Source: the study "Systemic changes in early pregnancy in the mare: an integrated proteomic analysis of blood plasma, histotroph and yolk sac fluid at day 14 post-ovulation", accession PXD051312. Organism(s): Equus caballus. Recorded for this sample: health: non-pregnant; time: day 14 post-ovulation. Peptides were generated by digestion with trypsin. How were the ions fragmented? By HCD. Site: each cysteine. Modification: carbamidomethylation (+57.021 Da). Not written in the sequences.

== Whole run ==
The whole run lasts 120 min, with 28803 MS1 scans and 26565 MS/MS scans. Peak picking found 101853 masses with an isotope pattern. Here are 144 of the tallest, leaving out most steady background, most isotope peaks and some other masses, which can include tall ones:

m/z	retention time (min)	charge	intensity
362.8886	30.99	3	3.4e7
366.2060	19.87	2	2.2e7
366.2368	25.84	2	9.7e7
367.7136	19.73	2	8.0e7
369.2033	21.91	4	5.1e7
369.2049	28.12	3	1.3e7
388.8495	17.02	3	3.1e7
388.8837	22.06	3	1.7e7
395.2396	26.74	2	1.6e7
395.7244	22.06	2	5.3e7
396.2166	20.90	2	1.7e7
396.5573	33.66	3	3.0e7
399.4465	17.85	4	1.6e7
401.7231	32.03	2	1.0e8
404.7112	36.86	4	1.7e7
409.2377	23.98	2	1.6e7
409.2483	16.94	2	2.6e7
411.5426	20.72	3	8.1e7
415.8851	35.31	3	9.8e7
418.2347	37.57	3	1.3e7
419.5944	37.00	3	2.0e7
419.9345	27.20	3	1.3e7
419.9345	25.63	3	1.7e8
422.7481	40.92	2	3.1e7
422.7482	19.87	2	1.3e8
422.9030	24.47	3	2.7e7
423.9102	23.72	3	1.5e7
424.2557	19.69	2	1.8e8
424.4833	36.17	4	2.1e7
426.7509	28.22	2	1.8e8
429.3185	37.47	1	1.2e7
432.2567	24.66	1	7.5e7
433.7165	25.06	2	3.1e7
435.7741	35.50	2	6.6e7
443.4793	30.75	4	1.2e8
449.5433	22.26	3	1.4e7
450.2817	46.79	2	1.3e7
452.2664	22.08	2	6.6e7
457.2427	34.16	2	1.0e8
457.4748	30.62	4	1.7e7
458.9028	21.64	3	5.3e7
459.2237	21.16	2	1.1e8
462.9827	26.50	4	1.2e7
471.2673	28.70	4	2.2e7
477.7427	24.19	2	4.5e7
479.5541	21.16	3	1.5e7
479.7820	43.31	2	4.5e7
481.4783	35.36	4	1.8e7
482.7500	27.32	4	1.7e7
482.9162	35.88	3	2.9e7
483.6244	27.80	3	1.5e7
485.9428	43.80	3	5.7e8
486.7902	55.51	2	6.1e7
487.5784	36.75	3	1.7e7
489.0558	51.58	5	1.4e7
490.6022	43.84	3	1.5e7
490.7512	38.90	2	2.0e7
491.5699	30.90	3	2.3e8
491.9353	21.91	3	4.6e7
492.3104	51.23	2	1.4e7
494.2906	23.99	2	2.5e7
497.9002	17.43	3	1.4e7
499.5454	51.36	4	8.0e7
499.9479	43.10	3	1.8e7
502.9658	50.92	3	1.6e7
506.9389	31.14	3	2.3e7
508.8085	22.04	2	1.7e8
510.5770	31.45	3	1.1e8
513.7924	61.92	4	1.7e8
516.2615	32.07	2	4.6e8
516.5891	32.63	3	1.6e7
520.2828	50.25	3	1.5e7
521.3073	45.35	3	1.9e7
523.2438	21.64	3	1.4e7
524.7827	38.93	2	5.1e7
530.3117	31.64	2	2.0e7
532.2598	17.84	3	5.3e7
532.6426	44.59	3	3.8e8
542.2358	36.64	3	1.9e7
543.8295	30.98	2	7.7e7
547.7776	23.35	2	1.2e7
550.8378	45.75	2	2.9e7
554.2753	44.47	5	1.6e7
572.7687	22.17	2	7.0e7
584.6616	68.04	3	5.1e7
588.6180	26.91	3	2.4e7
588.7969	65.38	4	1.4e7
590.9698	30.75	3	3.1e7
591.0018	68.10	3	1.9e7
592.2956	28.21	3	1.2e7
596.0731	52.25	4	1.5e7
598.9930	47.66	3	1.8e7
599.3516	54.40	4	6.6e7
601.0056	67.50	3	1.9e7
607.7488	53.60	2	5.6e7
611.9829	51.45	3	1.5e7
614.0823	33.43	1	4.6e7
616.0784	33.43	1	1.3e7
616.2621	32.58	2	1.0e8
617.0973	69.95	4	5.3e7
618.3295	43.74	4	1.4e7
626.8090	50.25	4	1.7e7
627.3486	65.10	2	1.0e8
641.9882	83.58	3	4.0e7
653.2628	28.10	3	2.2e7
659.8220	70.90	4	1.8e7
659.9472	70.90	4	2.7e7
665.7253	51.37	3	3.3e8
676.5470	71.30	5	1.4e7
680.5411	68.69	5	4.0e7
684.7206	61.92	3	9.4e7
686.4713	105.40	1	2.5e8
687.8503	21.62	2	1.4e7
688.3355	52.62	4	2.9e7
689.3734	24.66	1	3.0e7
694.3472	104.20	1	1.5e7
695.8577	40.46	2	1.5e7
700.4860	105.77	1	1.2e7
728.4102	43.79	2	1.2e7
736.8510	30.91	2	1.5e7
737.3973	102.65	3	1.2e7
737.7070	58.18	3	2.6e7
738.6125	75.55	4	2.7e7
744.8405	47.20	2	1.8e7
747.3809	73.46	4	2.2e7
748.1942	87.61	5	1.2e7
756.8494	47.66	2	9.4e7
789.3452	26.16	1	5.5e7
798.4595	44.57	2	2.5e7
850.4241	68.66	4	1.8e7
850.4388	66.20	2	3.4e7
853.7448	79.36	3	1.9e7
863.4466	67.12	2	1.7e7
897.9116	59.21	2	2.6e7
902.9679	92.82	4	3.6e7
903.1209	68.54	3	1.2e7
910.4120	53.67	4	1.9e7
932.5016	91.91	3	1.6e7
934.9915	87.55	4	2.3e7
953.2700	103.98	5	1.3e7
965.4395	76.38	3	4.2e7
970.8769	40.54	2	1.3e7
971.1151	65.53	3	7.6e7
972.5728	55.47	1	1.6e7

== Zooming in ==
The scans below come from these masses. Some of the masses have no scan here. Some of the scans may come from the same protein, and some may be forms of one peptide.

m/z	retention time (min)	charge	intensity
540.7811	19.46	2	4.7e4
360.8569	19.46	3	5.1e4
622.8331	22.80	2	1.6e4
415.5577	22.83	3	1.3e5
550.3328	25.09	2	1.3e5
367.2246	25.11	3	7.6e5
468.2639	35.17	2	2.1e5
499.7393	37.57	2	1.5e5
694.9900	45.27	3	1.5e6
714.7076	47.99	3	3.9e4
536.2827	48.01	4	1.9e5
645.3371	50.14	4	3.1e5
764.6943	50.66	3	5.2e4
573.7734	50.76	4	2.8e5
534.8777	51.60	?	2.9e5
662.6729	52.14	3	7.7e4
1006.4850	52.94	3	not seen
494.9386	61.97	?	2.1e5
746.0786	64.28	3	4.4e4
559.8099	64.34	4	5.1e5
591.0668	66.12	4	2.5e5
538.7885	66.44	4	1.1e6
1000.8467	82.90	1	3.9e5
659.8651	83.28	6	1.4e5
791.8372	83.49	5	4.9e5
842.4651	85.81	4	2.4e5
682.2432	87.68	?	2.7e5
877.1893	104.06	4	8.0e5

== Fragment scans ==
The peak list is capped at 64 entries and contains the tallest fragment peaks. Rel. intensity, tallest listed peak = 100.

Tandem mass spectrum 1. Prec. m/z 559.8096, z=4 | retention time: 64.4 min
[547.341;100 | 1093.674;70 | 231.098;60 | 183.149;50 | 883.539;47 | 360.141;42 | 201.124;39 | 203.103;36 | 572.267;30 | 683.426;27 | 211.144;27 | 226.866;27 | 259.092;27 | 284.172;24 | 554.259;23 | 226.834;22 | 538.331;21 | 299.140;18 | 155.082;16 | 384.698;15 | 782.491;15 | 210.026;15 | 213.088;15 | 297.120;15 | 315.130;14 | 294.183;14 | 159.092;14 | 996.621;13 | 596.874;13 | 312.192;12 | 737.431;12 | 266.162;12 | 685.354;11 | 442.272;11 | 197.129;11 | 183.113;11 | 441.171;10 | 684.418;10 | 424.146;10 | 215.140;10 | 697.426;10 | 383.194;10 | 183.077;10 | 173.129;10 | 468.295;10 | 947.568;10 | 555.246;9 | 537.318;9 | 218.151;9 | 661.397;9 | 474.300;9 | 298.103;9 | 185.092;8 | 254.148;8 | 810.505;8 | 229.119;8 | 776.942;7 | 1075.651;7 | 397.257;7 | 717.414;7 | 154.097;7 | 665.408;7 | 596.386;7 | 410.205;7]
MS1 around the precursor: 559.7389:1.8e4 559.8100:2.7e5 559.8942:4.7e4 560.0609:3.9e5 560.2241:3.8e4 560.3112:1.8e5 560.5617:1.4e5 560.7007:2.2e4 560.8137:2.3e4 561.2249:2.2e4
Labelled peaks: 284.172 -> y2+, 397.257 -> y3+, 468.295 -> y4+, 596.386 -> y5+, 683.426 -> y6+, 782.491 -> y7+, 883.539 -> y8+, 442.272 -> y8++, 996.621 -> y9+, 1093.674 -> y10+, 547.341 -> y10++, 596.874 -> y11++, 661.397 -> y12++, 315.130 -> b3+, 572.267 -> b6+, 685.354 -> b7+, 266.162 -> y2-H2O+, 665.408 -> y6-H2O+, 538.331 -> y10-H2O++, 183.077 -> b2-NH3+, 297.120 -> b3-H2O+, 298.103 -> b3-NH3+, 410.205 -> b4-H2O+, 554.259 -> b6-H2O+, 555.246 -> b6-NH3+, 173.129 -> LS-CO internal, 183.113 -> LS-H2O internal, 183.149 -> PL-CO internal, 197.129 -> VP internal, 201.124 -> LS internal, 203.103 -> TE-CO internal, 211.144 -> PL internal, 213.088 -> TE-H2O internal, 215.140 -> IT internal, 229.119 -> DL internal, 231.098 -> TE internal, 259.092 -> EE internal, 294.183 -> PLT-H2O internal, 312.192 -> PLT internal, 360.141 -> TEE internal
Top hit: QADLSGITEEVPLTVSKALHK (0.99)

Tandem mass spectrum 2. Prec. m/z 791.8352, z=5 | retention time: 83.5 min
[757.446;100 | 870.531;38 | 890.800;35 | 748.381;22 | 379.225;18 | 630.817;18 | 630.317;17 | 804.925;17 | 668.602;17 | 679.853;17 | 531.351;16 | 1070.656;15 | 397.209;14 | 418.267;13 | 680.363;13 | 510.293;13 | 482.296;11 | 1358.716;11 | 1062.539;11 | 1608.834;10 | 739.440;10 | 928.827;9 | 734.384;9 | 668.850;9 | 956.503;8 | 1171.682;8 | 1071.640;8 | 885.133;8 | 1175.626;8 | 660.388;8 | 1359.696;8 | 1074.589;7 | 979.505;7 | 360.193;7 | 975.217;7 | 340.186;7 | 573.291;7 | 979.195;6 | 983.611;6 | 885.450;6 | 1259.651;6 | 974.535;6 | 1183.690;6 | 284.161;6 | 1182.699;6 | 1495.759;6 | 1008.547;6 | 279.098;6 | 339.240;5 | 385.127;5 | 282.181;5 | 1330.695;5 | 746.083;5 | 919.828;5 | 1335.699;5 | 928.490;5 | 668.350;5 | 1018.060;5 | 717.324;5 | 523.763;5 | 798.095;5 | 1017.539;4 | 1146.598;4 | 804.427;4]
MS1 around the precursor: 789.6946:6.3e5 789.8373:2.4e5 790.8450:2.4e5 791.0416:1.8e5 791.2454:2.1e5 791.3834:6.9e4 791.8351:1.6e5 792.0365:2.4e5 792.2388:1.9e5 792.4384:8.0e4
Labelled peaks: 418.267 -> y4+, 531.351 -> y5+, 660.388 -> y6+, 757.446 -> y7+, 379.225 -> y7++, 870.531 -> y8+, 983.611 -> y9+, 1070.656 -> y10+, 1171.682 -> y11+, 523.763 -> b9++, 573.291 -> b10++, 1259.651 -> b11+, 630.317 -> b11++, 1358.716 -> b12+, 679.853 -> b12++, 1495.759 -> b13+, 748.381 -> b13++, 1608.834 -> b14+, 804.925 -> b14++, 1017.539 -> b18++, 798.095 -> b22+++, 1335.699 -> b24++, 890.800 -> b24+++, 928.490 -> b25+++, 739.440 -> y7-H2O+, 1008.547 -> b18-H2O++, 1330.695 -> a12+, 279.098 -> YD internal, 339.240 -> LPK internal, 340.186 -> LPE internal, 397.209 -> PELG internal, 510.293 -> PELGI internal, 630.817 -> b11++ iso1, 928.827 -> b25+++ iso1
Top hit: FLGNRHSSFVNVHLPKLSISGTYDLTSILPELGITK with an M+1 precursor (0.90)

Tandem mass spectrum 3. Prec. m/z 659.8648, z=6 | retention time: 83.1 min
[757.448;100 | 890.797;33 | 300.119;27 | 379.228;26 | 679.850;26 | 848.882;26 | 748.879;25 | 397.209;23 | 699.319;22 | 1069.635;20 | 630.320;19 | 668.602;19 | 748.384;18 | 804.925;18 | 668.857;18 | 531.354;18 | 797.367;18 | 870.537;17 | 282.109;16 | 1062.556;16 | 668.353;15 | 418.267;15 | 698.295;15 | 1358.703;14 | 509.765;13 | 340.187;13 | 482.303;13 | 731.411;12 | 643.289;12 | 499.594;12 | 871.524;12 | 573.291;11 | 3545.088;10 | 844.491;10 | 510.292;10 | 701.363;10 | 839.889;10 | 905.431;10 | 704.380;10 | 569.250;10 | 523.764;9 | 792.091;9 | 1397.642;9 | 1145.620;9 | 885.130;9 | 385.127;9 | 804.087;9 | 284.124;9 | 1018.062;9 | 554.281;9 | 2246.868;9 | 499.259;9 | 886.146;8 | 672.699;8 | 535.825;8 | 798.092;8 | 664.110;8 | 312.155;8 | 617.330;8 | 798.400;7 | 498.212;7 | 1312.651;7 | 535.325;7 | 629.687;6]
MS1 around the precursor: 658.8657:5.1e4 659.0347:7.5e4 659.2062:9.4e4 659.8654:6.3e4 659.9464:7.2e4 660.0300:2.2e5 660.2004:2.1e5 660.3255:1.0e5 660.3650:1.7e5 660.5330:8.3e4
Labelled peaks: 418.267 -> y4+, 531.354 -> y5+, 757.448 -> y7+, 379.228 -> y7++, 870.537 -> y8+, 535.825 -> y10++, 523.764 -> b9++, 573.291 -> b10++, 630.320 -> b11++, 1358.703 -> b12+, 679.850 -> b12++, 748.384 -> b13++, 499.259 -> b13+++, 804.925 -> b14++, 890.797 -> b24+++, 340.187 -> LPE internal, 397.209 -> PELG internal, 510.292 -> PELGI internal, 499.594 -> b13+++ iso1, 748.879 -> b13++ iso1
Top hit: FLGNRHSSFVNVHLPKLSISGTYDLTSILPELGITK (0.90)

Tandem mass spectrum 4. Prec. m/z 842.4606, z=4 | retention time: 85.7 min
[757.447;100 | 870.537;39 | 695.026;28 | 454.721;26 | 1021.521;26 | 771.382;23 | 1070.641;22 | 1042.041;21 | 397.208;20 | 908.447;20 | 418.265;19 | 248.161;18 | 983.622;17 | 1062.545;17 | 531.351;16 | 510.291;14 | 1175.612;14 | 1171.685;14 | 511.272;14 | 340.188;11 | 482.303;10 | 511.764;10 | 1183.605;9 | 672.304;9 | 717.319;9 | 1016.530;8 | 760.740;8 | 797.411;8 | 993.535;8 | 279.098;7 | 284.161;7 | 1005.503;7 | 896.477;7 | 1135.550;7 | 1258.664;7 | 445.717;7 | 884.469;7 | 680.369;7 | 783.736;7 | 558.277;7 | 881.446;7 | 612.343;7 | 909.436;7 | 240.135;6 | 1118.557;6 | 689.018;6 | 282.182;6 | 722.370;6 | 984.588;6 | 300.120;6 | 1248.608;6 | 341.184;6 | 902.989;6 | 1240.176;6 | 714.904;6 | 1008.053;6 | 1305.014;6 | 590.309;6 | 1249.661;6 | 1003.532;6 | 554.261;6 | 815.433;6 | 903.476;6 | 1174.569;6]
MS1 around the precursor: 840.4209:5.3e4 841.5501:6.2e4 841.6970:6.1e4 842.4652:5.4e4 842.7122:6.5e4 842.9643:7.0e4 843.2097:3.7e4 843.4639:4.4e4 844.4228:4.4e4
Compared with scan 3, the neutral mass is about 587.33 Da lighter. Shared peaks include that scan's y4+, y5+, y7+ and y8+. Moved by the same mass, divided by the ion's charge: that scan's b12+ to 771.382 (b7+ here), b13++ to 454.721 (b8++ here), b24+++ to 695.026 (b19+++ here).
Labelled peaks: 248.161 -> y2+, 418.265 -> y4+, 531.351 -> y5+, 757.447 -> y7+, 870.537 -> y8+, 983.622 -> y9+, 1070.641 -> y10+, 1171.685 -> y11+, 558.277 -> b5+, 672.304 -> b6+, 771.382 -> b7+, 908.447 -> b8+, 454.721 -> b8++, 1021.521 -> b9+, 511.272 -> b9++, 341.184 -> b9+++, 1118.557 -> b10+, 680.369 -> b12++, 902.989 -> b17++, 1042.041 -> b19++, 695.026 -> b19+++, 445.717 -> b8-H2O++, 714.904 -> b13-H2O++, 815.433 -> b15-NH3++, 1183.605 -> b22-H2O++, 1240.176 -> b23-H2O++, 279.098 -> YD internal, 340.188 -> LPE internal, 397.208 -> PELG internal, 510.291 -> PELGI internal
Top hit: HSSFVNVHLPKLSISGTYDLTSILPELGITK (0.99)

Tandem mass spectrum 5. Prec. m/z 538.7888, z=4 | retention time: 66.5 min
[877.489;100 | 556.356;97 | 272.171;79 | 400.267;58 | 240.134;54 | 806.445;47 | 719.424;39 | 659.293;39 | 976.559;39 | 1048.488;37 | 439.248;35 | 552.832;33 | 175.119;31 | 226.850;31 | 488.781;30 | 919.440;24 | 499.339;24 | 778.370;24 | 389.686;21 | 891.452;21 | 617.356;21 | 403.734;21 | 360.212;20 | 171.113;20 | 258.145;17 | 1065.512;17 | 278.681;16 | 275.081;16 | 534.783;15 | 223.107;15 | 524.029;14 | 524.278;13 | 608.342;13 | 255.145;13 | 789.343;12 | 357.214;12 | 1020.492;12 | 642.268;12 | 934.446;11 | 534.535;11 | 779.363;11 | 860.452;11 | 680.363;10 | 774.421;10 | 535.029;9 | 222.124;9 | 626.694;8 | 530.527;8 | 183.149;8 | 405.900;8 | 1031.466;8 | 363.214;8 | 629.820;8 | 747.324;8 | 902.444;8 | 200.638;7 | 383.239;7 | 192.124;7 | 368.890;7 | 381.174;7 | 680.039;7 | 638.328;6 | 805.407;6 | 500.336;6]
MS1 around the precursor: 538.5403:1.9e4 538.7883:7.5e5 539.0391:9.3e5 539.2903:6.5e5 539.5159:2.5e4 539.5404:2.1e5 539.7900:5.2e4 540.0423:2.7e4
Labelled peaks: 175.119 -> y1+, 272.171 -> y2+, 400.267 -> y3+, 200.638 -> y3++, 499.339 -> y4+, 556.356 -> y5+, 278.681 -> y5++, 719.424 -> y6+, 360.212 -> y6++, 806.445 -> y7+, 403.734 -> y7++, 877.489 -> y8+, 439.248 -> y8++, 976.559 -> y9+, 488.781 -> y9++, 552.832 -> y10++, 368.890 -> y10+++, 617.356 -> y11++, 626.694 -> y16+++, 680.039 -> y17+++, 275.081 -> b2+, 659.293 -> b5+, 919.440 -> b7+, 1048.488 -> b8+, 638.328 -> b10++, 255.145 -> y2-NH3+, 383.239 -> y3-NH3+, 192.124 -> y3-NH3++, 860.452 -> y8-NH3+, 608.342 -> y11-H2O++, 642.268 -> b5-NH3+, 789.343 -> b6-NH3+, 1031.466 -> b8-NH3+, 629.820 -> b10-NH3++, 891.452 -> a7+, 1020.492 -> a8+, 534.535 -> p-NH3++++, 171.113 -> VA internal, 240.134 -> EK-H2O internal, 258.145 -> EK internal, 357.214 -> EKV internal, 534.783 -> p-NH3++++ iso1, 535.029 -> p-NH3++++ iso2
Top hit: NCLRDFIEKVASYGVKPR (0.99)

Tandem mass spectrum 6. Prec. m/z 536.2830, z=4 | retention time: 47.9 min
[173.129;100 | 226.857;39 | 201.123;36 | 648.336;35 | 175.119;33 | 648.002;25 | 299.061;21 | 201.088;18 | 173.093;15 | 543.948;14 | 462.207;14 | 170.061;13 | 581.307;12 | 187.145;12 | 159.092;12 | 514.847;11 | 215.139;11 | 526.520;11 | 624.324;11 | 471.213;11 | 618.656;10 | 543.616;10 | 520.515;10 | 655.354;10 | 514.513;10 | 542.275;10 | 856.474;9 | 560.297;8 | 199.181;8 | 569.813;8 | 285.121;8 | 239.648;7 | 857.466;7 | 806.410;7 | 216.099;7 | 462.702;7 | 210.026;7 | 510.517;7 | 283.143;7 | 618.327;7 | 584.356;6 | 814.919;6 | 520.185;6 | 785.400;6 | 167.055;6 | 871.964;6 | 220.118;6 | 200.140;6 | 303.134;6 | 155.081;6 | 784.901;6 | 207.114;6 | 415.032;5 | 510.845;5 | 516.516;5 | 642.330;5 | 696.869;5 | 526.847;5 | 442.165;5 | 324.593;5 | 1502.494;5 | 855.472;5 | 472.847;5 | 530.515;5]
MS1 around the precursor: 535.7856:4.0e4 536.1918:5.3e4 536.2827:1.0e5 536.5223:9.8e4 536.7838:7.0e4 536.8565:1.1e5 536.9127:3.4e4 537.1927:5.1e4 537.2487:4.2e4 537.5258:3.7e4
Labelled peaks: 175.119 -> y1+, 239.648 -> y3++, 560.297 -> y8++, 814.919 -> y13++, 543.616 -> y13+++, 581.307 -> y14+++, 624.324 -> y15+++, 648.002 -> y16+++, 201.123 -> b2+, 806.410 -> y13-NH3++, 173.129 -> a2+, 543.948 -> y13+++ iso1, 648.336 -> y16+++ iso1
Top hit: SLAELSGHLDRQVEEFRR (0.90)

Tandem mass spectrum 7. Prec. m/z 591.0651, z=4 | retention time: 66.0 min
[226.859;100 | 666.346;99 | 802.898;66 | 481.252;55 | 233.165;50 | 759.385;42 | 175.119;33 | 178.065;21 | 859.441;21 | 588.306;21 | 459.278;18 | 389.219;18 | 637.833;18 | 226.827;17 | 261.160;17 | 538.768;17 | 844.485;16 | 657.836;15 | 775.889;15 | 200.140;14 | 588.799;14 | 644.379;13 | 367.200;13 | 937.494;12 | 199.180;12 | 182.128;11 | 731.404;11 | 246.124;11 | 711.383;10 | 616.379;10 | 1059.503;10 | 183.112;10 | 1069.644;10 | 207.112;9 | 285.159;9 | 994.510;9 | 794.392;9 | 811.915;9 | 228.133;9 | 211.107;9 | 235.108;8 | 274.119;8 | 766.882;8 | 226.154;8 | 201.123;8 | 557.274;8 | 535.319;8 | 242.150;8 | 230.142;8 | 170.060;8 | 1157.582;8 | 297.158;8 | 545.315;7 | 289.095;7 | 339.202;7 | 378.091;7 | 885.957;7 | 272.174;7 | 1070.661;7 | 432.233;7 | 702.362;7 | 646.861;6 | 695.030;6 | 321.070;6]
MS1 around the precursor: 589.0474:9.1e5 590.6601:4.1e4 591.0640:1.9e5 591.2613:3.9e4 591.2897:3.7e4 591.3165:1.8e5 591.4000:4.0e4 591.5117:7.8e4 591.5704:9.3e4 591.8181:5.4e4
Labelled peaks: 175.119 -> y1+, 459.278 -> y3+, 230.142 -> y3++, 481.252 -> y7++, 538.768 -> y8++, 588.306 -> y9++, 637.833 -> y10++, 666.346 -> y11++, 759.385 -> y12++, 802.898 -> y13++, 859.441 -> y14++, 937.494 -> y16++, 261.160 -> b2+, 389.219 -> b3+, 545.315 -> b5+, 644.379 -> b6+, 844.485 -> b8+, 557.274 -> y4-NH3+, 1059.503 -> y8-NH3+, 1157.582 -> y9-H2O+, 657.836 -> y11-NH3++, 794.392 -> y13-NH3++, 885.957 -> b16-NH3++, 233.165 -> a2+, 616.379 -> a6+, 183.112 -> IS-H2O internal, 200.140 -> QV-CO internal, 201.123 -> IS internal, 228.133 -> QV internal, 242.150 -> IQ internal, 246.124 -> SW-CO internal, 274.119 -> SW internal
Top hit: FIQVGVISWGVVDVCKDQRR (0.99)

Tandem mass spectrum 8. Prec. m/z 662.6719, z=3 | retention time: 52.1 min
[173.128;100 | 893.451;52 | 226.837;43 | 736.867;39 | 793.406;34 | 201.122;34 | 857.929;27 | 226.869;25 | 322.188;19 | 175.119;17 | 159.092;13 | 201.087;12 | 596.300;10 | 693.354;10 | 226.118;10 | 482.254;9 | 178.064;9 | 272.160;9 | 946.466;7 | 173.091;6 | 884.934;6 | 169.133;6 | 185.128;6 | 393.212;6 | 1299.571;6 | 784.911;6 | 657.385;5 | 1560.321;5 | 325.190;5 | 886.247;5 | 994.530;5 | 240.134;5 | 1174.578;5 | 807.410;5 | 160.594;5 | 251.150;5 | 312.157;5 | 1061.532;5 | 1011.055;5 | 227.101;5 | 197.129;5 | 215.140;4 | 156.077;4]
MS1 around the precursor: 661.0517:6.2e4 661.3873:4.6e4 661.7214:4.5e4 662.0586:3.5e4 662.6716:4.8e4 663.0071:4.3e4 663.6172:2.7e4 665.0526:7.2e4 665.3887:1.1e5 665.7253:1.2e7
Against scan 6, the neutral mass is about 156.11 Da lighter. The peaks in common include scan 6's b2+ and y1+. Moved by the same mass, divided by the ion's charge: that scan's y8++ to 482.254 (y7++ here), y13++ to 736.867 (y12++ here).
Labelled peaks: 175.119 -> y1+, 322.188 -> y2+, 226.118 -> y3++, 807.410 -> y6+, 482.254 -> y7++, 693.354 -> y11++, 736.867 -> y12++, 793.406 -> y13++, 857.929 -> y14++, 893.451 -> y15++, 201.122 -> b2+, 272.160 -> b3+, 946.466 -> y7-NH3+, 1174.578 -> y9-NH3+, 884.934 -> y15-NH3++, 173.128 -> a2+, 173.091 -> AE-CO internal, 185.128 -> LA internal, 201.087 -> AE internal, 251.150 -> HL internal
Top hit: SLAELSGHLDRQVEEFR (0.99)

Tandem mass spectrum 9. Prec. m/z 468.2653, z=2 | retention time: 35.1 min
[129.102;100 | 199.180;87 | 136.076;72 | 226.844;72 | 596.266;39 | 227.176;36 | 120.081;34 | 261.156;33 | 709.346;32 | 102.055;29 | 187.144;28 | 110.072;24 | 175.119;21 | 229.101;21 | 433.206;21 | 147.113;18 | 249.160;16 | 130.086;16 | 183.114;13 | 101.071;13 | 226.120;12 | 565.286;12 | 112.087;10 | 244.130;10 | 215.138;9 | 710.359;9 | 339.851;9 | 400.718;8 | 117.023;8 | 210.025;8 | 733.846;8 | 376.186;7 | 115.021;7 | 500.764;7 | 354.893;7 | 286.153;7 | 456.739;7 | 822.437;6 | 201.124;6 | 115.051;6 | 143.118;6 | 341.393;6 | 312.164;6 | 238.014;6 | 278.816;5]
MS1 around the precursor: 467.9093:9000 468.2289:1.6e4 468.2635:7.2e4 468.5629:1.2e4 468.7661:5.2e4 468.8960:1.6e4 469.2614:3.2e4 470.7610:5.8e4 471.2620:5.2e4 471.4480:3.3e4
Labelled peaks: 147.113 -> y1+, 261.156 -> y2+, 376.186 -> y3+, 433.206 -> y4+, 596.266 -> y5+, 709.346 -> y6+, 822.437 -> y7+, 227.176 -> b2+, 129.102 -> y1-H2O+, 130.086 -> y1-NH3+, 244.130 -> y2-NH3+, 199.180 -> a2+, 136.076 -> Imm-Y
Top hit: ILIYGN[Deamidated]NK (0.95)

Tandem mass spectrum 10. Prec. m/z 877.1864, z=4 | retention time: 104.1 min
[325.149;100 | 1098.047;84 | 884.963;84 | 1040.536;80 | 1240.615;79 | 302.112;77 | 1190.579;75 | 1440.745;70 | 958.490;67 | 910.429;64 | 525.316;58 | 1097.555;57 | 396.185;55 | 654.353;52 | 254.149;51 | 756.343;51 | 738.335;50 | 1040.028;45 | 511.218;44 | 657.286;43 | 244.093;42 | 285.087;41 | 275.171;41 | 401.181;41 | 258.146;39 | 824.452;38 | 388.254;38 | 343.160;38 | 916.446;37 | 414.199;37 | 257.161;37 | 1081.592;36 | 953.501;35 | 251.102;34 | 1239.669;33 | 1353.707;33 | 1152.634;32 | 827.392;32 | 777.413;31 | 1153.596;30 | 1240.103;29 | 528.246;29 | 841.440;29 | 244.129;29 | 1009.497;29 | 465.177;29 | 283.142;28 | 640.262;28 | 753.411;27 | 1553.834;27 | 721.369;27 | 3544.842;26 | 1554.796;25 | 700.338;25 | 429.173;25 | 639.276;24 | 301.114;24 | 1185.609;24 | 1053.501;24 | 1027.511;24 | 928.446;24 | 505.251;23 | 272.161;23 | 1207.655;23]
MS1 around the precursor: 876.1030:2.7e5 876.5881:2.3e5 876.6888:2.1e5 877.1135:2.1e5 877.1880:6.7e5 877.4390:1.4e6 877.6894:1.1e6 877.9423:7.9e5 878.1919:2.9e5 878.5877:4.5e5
Labelled peaks: 275.171 -> y2+, 388.254 -> y3+, 525.316 -> y4+, 654.353 -> y5+, 753.411 -> y6+, 824.452 -> y7+, 953.501 -> y8+, 1081.592 -> y9+, 1152.634 -> y10+, 1239.669 -> y11+, 1353.707 -> y12+, 1440.745 -> y13+, 1553.834 -> y14+, 777.413 -> y14++, 841.440 -> y15++, 884.963 -> y16++, 958.490 -> y17++, 1040.028 -> y18++, 1097.555 -> y19++, 1190.579 -> y20++, 1240.103 -> y21++, 343.160 -> b3+, 414.199 -> b4+, 657.286 -> b6+, 756.343 -> b7+, 827.392 -> b8+, 928.446 -> b9+, 1027.511 -> b10+, 257.161 -> y2-H2O+, 258.146 -> y2-NH3+, 325.149 -> b3-H2O+, 396.185 -> b4-H2O+, 511.218 -> b5-H2O+, 639.276 -> b6-H2O+, 640.262 -> b6-NH3+, 738.335 -> b7-H2O+, 910.429 -> b9-H2O+, 1009.497 -> b10-H2O+, 244.093 -> DQ internal, 254.149 -> VAT-H2O internal, 272.161 -> VAT internal, 301.114 -> NAD internal, 302.112 -> WD internal, 401.181 -> VWD internal, 429.173 -> NADQ internal, 465.177 -> WDY internal, 1040.536 -> y18++ iso1, 1098.047 -> y19++ iso1, 1240.615 -> y21++ iso1
Top hit: EVNADQVATVVWDYFSQLSNSAKEAVEHLQK (0.99)

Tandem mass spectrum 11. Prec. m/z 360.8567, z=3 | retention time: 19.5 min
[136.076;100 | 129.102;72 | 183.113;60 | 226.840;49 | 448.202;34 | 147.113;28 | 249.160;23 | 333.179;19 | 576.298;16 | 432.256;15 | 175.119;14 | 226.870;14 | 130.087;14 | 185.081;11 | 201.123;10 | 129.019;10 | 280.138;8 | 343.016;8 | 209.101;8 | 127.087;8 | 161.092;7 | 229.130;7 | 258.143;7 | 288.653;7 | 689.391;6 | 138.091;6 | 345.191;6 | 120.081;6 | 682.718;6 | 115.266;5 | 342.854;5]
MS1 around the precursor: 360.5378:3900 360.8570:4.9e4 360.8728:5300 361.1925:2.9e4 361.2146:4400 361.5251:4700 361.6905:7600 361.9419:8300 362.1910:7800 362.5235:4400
Labelled peaks: 147.113 -> y1+, 333.179 -> y3+, 448.202 -> y4+, 576.298 -> y5+, 288.653 -> y5++, 689.391 -> y6+, 345.191 -> y6++, 129.102 -> y1-H2O+, 130.087 -> y1-NH3+, 258.143 -> y2-H2O+, 280.138 -> y5-NH3++, 201.123 -> a2+, 136.076 -> Imm-Y
Top hit: EVYIKN[Deamidated]GEK (0.99)

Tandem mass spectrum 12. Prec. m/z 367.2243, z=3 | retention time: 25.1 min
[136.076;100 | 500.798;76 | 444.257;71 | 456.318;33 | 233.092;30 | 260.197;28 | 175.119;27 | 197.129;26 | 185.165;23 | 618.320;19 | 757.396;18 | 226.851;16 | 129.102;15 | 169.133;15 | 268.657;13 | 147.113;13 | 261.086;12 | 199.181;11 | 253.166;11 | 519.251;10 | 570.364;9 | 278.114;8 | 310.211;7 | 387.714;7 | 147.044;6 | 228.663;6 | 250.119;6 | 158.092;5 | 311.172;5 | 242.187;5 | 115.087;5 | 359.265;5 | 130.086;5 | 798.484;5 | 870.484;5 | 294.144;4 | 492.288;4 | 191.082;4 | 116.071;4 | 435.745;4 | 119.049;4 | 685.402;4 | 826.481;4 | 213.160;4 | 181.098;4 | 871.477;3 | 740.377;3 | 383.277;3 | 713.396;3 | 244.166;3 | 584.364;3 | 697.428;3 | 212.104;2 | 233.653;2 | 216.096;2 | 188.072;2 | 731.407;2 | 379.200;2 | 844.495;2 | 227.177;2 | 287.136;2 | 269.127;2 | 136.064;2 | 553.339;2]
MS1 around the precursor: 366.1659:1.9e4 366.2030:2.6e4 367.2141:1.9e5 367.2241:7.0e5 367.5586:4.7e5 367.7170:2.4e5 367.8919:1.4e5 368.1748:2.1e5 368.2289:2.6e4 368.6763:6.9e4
Labelled peaks: 175.119 -> y1+, 519.251 -> y4+, 618.320 -> y5+, 387.714 -> y6++, 444.257 -> y7++, 500.798 -> y8++, 213.160 -> b2+, 158.092 -> y1-NH3+, 287.136 -> y2-NH3+, 757.396 -> y6-NH3+, 379.200 -> y6-NH3++, 870.484 -> y7-NH3+, 435.745 -> y7-NH3++, 492.288 -> y8-NH3++, 185.165 -> a2+, 383.277 -> LIR internal
Top hit: VLIRVSQER (0.99)

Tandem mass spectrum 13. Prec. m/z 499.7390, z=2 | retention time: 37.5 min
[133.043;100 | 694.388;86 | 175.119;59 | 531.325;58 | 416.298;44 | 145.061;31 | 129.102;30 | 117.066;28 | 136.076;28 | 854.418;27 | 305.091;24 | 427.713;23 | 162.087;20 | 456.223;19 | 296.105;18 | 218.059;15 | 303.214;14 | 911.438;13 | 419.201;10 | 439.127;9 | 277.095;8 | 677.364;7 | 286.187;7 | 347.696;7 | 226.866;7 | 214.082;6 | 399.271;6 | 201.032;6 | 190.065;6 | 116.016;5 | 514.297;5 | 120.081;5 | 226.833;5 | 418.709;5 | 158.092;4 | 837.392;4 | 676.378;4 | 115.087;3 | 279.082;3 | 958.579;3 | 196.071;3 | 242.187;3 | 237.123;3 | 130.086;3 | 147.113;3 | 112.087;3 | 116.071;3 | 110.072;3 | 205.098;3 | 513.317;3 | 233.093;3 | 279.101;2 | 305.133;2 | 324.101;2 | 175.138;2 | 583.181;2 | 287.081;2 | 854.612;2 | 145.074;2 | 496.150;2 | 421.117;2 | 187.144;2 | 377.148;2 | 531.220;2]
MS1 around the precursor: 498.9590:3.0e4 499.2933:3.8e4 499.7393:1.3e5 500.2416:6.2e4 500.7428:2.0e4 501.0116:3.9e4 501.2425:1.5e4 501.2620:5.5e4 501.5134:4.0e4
Labelled peaks: 175.119 -> y1+, 303.214 -> y2+, 416.298 -> y3+, 531.325 -> y4+, 694.388 -> y5+, 347.696 -> y5++, 854.418 -> y6+, 427.713 -> y6++, 911.438 -> y7+, 456.223 -> y7++, 145.061 -> b2+, 305.091 -> b3+, 583.181 -> b5+, 158.092 -> y1-NH3+, 286.187 -> y2-NH3+, 399.271 -> y3-NH3+, 513.317 -> y4-H2O+, 514.297 -> y4-NH3+, 676.378 -> y5-H2O+, 677.364 -> y5-NH3+, 837.392 -> y6-NH3+, 418.709 -> y6-H2O++, 419.201 -> y6-NH3++, 287.081 -> b3-H2O+, 117.066 -> a2+, 277.095 -> a3+, 190.065 -> GC-CO internal, 218.059 -> GC internal, 242.187 -> LK internal, 296.105 -> CY-CO internal, 324.101 -> CY internal, 439.127 -> CYD internal, 496.150 -> GCYD internal, 112.087 -> Imm-R-NH3, 133.043 -> Imm-C(cam), 136.076 -> Imm-Y
Top hit: SGCYDLKR (0.99)

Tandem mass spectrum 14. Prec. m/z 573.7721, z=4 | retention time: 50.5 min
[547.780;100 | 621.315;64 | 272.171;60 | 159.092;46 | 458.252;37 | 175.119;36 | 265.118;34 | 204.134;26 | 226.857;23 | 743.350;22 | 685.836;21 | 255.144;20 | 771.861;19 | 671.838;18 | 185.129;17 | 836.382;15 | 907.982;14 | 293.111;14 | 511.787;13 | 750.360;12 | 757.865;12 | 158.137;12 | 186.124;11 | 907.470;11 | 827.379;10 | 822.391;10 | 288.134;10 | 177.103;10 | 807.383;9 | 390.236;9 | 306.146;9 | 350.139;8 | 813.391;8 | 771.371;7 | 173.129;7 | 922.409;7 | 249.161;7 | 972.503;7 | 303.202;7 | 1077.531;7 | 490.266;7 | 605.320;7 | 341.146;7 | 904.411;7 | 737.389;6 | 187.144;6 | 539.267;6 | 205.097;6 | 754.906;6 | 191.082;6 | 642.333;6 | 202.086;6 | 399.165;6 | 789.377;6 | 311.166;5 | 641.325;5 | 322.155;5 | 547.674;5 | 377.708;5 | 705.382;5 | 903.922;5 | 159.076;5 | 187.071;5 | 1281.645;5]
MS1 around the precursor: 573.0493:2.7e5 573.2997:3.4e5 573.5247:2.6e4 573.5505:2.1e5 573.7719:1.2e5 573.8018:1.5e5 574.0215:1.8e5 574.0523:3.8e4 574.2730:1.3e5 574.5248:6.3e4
Labelled peaks: 175.119 -> y1+, 272.171 -> y2+, 458.252 -> y3+, 621.315 -> y4+, 750.360 -> y5+, 807.383 -> y6+, 922.409 -> y7+, 185.129 -> b2+, 377.708 -> b6++, 490.266 -> b8++, 547.780 -> b9++, 685.836 -> b11++, 743.350 -> b12++, 771.861 -> b13++, 836.382 -> b14++, 255.144 -> y2-NH3+, 789.377 -> y6-H2O+, 737.389 -> b6-NH3+, 1077.531 -> b9-NH3+, 539.267 -> b9-NH3++, 827.379 -> b14-H2O++, 159.076 -> GE-CO internal, 187.071 -> GE internal, 265.118 -> EY-CO internal, 293.111 -> EY internal, 341.146 -> PQD internal, 159.092 -> Imm-W
Top hit: AIRCPRPQDFEN[Deamidated]GEYWPR (0.99)

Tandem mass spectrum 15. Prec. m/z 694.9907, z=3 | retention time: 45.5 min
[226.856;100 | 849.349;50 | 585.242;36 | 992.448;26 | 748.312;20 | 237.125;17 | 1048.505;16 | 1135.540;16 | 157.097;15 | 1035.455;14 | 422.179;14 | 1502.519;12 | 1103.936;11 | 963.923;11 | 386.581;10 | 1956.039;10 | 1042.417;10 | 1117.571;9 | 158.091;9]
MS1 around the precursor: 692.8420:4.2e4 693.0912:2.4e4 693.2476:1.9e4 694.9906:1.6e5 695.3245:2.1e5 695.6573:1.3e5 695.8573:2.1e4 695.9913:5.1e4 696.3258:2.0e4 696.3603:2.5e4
Labelled peaks: 422.179 -> y3+, 585.242 -> y4+, 748.312 -> y5+, 849.349 -> y6+, 1035.455 -> y8+, 963.923 -> y15++, 992.448 -> y16++, 157.097 -> b2+, 1048.505 -> b9+, 1135.540 -> b10+, 158.091 -> y1-NH3+
Top hit: VGSQYRLEDSVTYYCSR (0.99)

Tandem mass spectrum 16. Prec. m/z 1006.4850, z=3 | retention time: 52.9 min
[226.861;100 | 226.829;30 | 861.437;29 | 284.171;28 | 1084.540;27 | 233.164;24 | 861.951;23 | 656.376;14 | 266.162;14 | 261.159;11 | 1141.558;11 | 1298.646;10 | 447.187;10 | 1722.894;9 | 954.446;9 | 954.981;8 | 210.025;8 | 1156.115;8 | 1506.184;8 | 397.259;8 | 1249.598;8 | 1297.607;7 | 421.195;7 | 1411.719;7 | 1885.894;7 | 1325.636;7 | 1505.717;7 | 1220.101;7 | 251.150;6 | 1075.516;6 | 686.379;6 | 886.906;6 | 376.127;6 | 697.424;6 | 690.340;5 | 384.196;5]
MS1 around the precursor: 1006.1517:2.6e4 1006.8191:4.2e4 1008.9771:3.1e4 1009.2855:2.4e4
Labelled peaks: 284.171 -> y2+, 397.259 -> y3+, 861.437 -> y16++, 1084.540 -> y20++, 1141.558 -> y21++, 1298.646 -> y25++, 261.159 -> b2+, 421.195 -> b3+, 266.162 -> y2-H2O+, 1075.516 -> y20-H2O++, 233.164 -> a2+, 447.187 -> PYAD internal
Top hit: FLCTGGVNPYADPNTCRGDSGGPLIIHK with an M+1 precursor (0.90)

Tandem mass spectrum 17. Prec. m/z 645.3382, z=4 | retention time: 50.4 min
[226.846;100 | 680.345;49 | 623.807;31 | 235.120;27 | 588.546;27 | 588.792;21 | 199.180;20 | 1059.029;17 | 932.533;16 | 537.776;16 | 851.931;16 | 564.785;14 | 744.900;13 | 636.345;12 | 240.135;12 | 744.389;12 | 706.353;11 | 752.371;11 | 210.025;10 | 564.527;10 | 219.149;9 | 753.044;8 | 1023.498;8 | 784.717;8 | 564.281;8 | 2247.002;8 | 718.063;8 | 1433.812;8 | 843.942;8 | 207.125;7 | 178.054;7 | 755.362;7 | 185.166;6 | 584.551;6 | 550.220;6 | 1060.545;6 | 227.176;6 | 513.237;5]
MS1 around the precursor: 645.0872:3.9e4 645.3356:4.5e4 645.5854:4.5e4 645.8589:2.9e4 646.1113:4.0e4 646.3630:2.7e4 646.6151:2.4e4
Labelled peaks: 537.776 -> y8++, 623.807 -> y10++, 680.345 -> y11++, 744.389 -> y12++, 851.931 -> y14++, 1023.498 -> y17++, 1059.029 -> y18++, 706.353 -> y18+++, 564.281 -> y19++++, 588.546 -> y20++++, 227.176 -> b2+, 199.180 -> a2+, 564.527 -> y19++++ iso1, 588.792 -> y20++++ iso1
Top hit: LLPHADEVSQKIGDNMRELQQR with an M+1 precursor (0.90)

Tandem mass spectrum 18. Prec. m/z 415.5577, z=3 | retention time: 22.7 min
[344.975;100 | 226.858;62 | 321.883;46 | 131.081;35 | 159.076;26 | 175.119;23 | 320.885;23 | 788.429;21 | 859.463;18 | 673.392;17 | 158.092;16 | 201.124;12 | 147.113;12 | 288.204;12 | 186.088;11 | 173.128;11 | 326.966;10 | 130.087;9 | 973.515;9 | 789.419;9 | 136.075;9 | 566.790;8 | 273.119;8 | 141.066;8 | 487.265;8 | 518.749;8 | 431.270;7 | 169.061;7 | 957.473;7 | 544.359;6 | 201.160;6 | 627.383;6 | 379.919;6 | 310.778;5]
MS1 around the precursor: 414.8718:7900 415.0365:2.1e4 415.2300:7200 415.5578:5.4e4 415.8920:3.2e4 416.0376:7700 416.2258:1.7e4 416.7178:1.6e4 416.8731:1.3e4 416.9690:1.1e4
Labelled peaks: 147.113 -> y1+, 431.270 -> y3+, 544.359 -> y4+, 673.392 -> y5+, 788.429 -> y6+, 859.463 -> y7+, 973.515 -> y8+, 487.265 -> y8++, 201.124 -> b2+, 130.087 -> y1-NH3+, 173.128 -> a2+, 273.119 -> SAN internal
Top hit: ISANADELRQK (0.99)

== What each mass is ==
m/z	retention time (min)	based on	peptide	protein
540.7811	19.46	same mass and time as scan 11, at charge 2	EVYIKN[Deamidated]GEK	CFB
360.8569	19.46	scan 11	EVYIKN[Deamidated]GEK	CFB
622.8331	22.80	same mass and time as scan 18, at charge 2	ISANADELRQK	APOA4
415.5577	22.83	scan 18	ISANADELRQK	APOA4
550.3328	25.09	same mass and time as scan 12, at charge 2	VLIRVSQER	CFB
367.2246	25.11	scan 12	VLIRVSQER	CFB
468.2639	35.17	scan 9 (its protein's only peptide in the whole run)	ILIYGN[Deamidated]NK	IGL (rests on one peptide)
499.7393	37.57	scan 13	SGCYDLKR	SERPINA1
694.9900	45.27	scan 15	VGSQYRLEDSVTYYCSR	CFB
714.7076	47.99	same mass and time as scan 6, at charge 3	SLAELSGHLDRQVEEFRR	APOA4
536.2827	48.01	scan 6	SLAELSGHLDRQVEEFRR	APOA4
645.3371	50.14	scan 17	LLPHADEVSQKIGDNMRELQQR with an M+1 precursor	APOA4
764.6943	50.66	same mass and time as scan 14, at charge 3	AIRCPRPQDFEN[Deamidated]GEYWPR	CFB
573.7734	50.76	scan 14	AIRCPRPQDFEN[Deamidated]GEYWPR	CFB
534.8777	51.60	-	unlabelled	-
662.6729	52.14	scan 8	SLAELSGHLDRQVEEFR	APOA4
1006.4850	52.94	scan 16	FLCTGGVNPYADPNTCRGDSGGPLIIHK with an M+1 precursor	CFB
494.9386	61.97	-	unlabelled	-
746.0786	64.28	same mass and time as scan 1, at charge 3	QADLSGITEEVPLTVSKALHK	SERPINA1
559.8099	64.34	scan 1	QADLSGITEEVPLTVSKALHK	SERPINA1
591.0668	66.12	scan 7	FIQVGVISWGVVDVCKDQRR	CFB
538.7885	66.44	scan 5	NCLRDFIEKVASYGVKPR	CFB
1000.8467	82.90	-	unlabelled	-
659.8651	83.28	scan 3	FLGNRHSSFVNVHLPKLSISGTYDLTSILPELGITK	SERPINA1
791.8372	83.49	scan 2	FLGNRHSSFVNVHLPKLSISGTYDLTSILPELGITK with an M+1 precursor	SERPINA1
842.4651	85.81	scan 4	HSSFVNVHLPKLSISGTYDLTSILPELGITK	SERPINA1
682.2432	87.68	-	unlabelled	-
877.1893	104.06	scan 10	EVNADQVATVVWDYFSQLSNSAKEAVEHLQK	APOA4

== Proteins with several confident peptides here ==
- Scans 1, 2, 3, 4 and 13: 4 peptides of Serpin family A member 1 (SERPINA1, A0A5F5PRE7). These scans cover residues 321-328, 343-378 and 383-403 of its 462 residues.
- Scans 5, 7, 11, 12, 14, 15 and 16: 7 peptides of Complement factor B (CFB, A0A3Q2IDD2). These scans cover residues 100-117, 177-193, 291-308, 320-328, 648-656, 684-711 and 715-734 of its 768 residues.
- Scans 6, 8, 10, 17 and 18: 5 peptides of Apolipoprotein A-IV (APOA4, F6RZ27). These scans cover residues 21-51, 116-137, 259-269 and 291-308 of its 384 residues.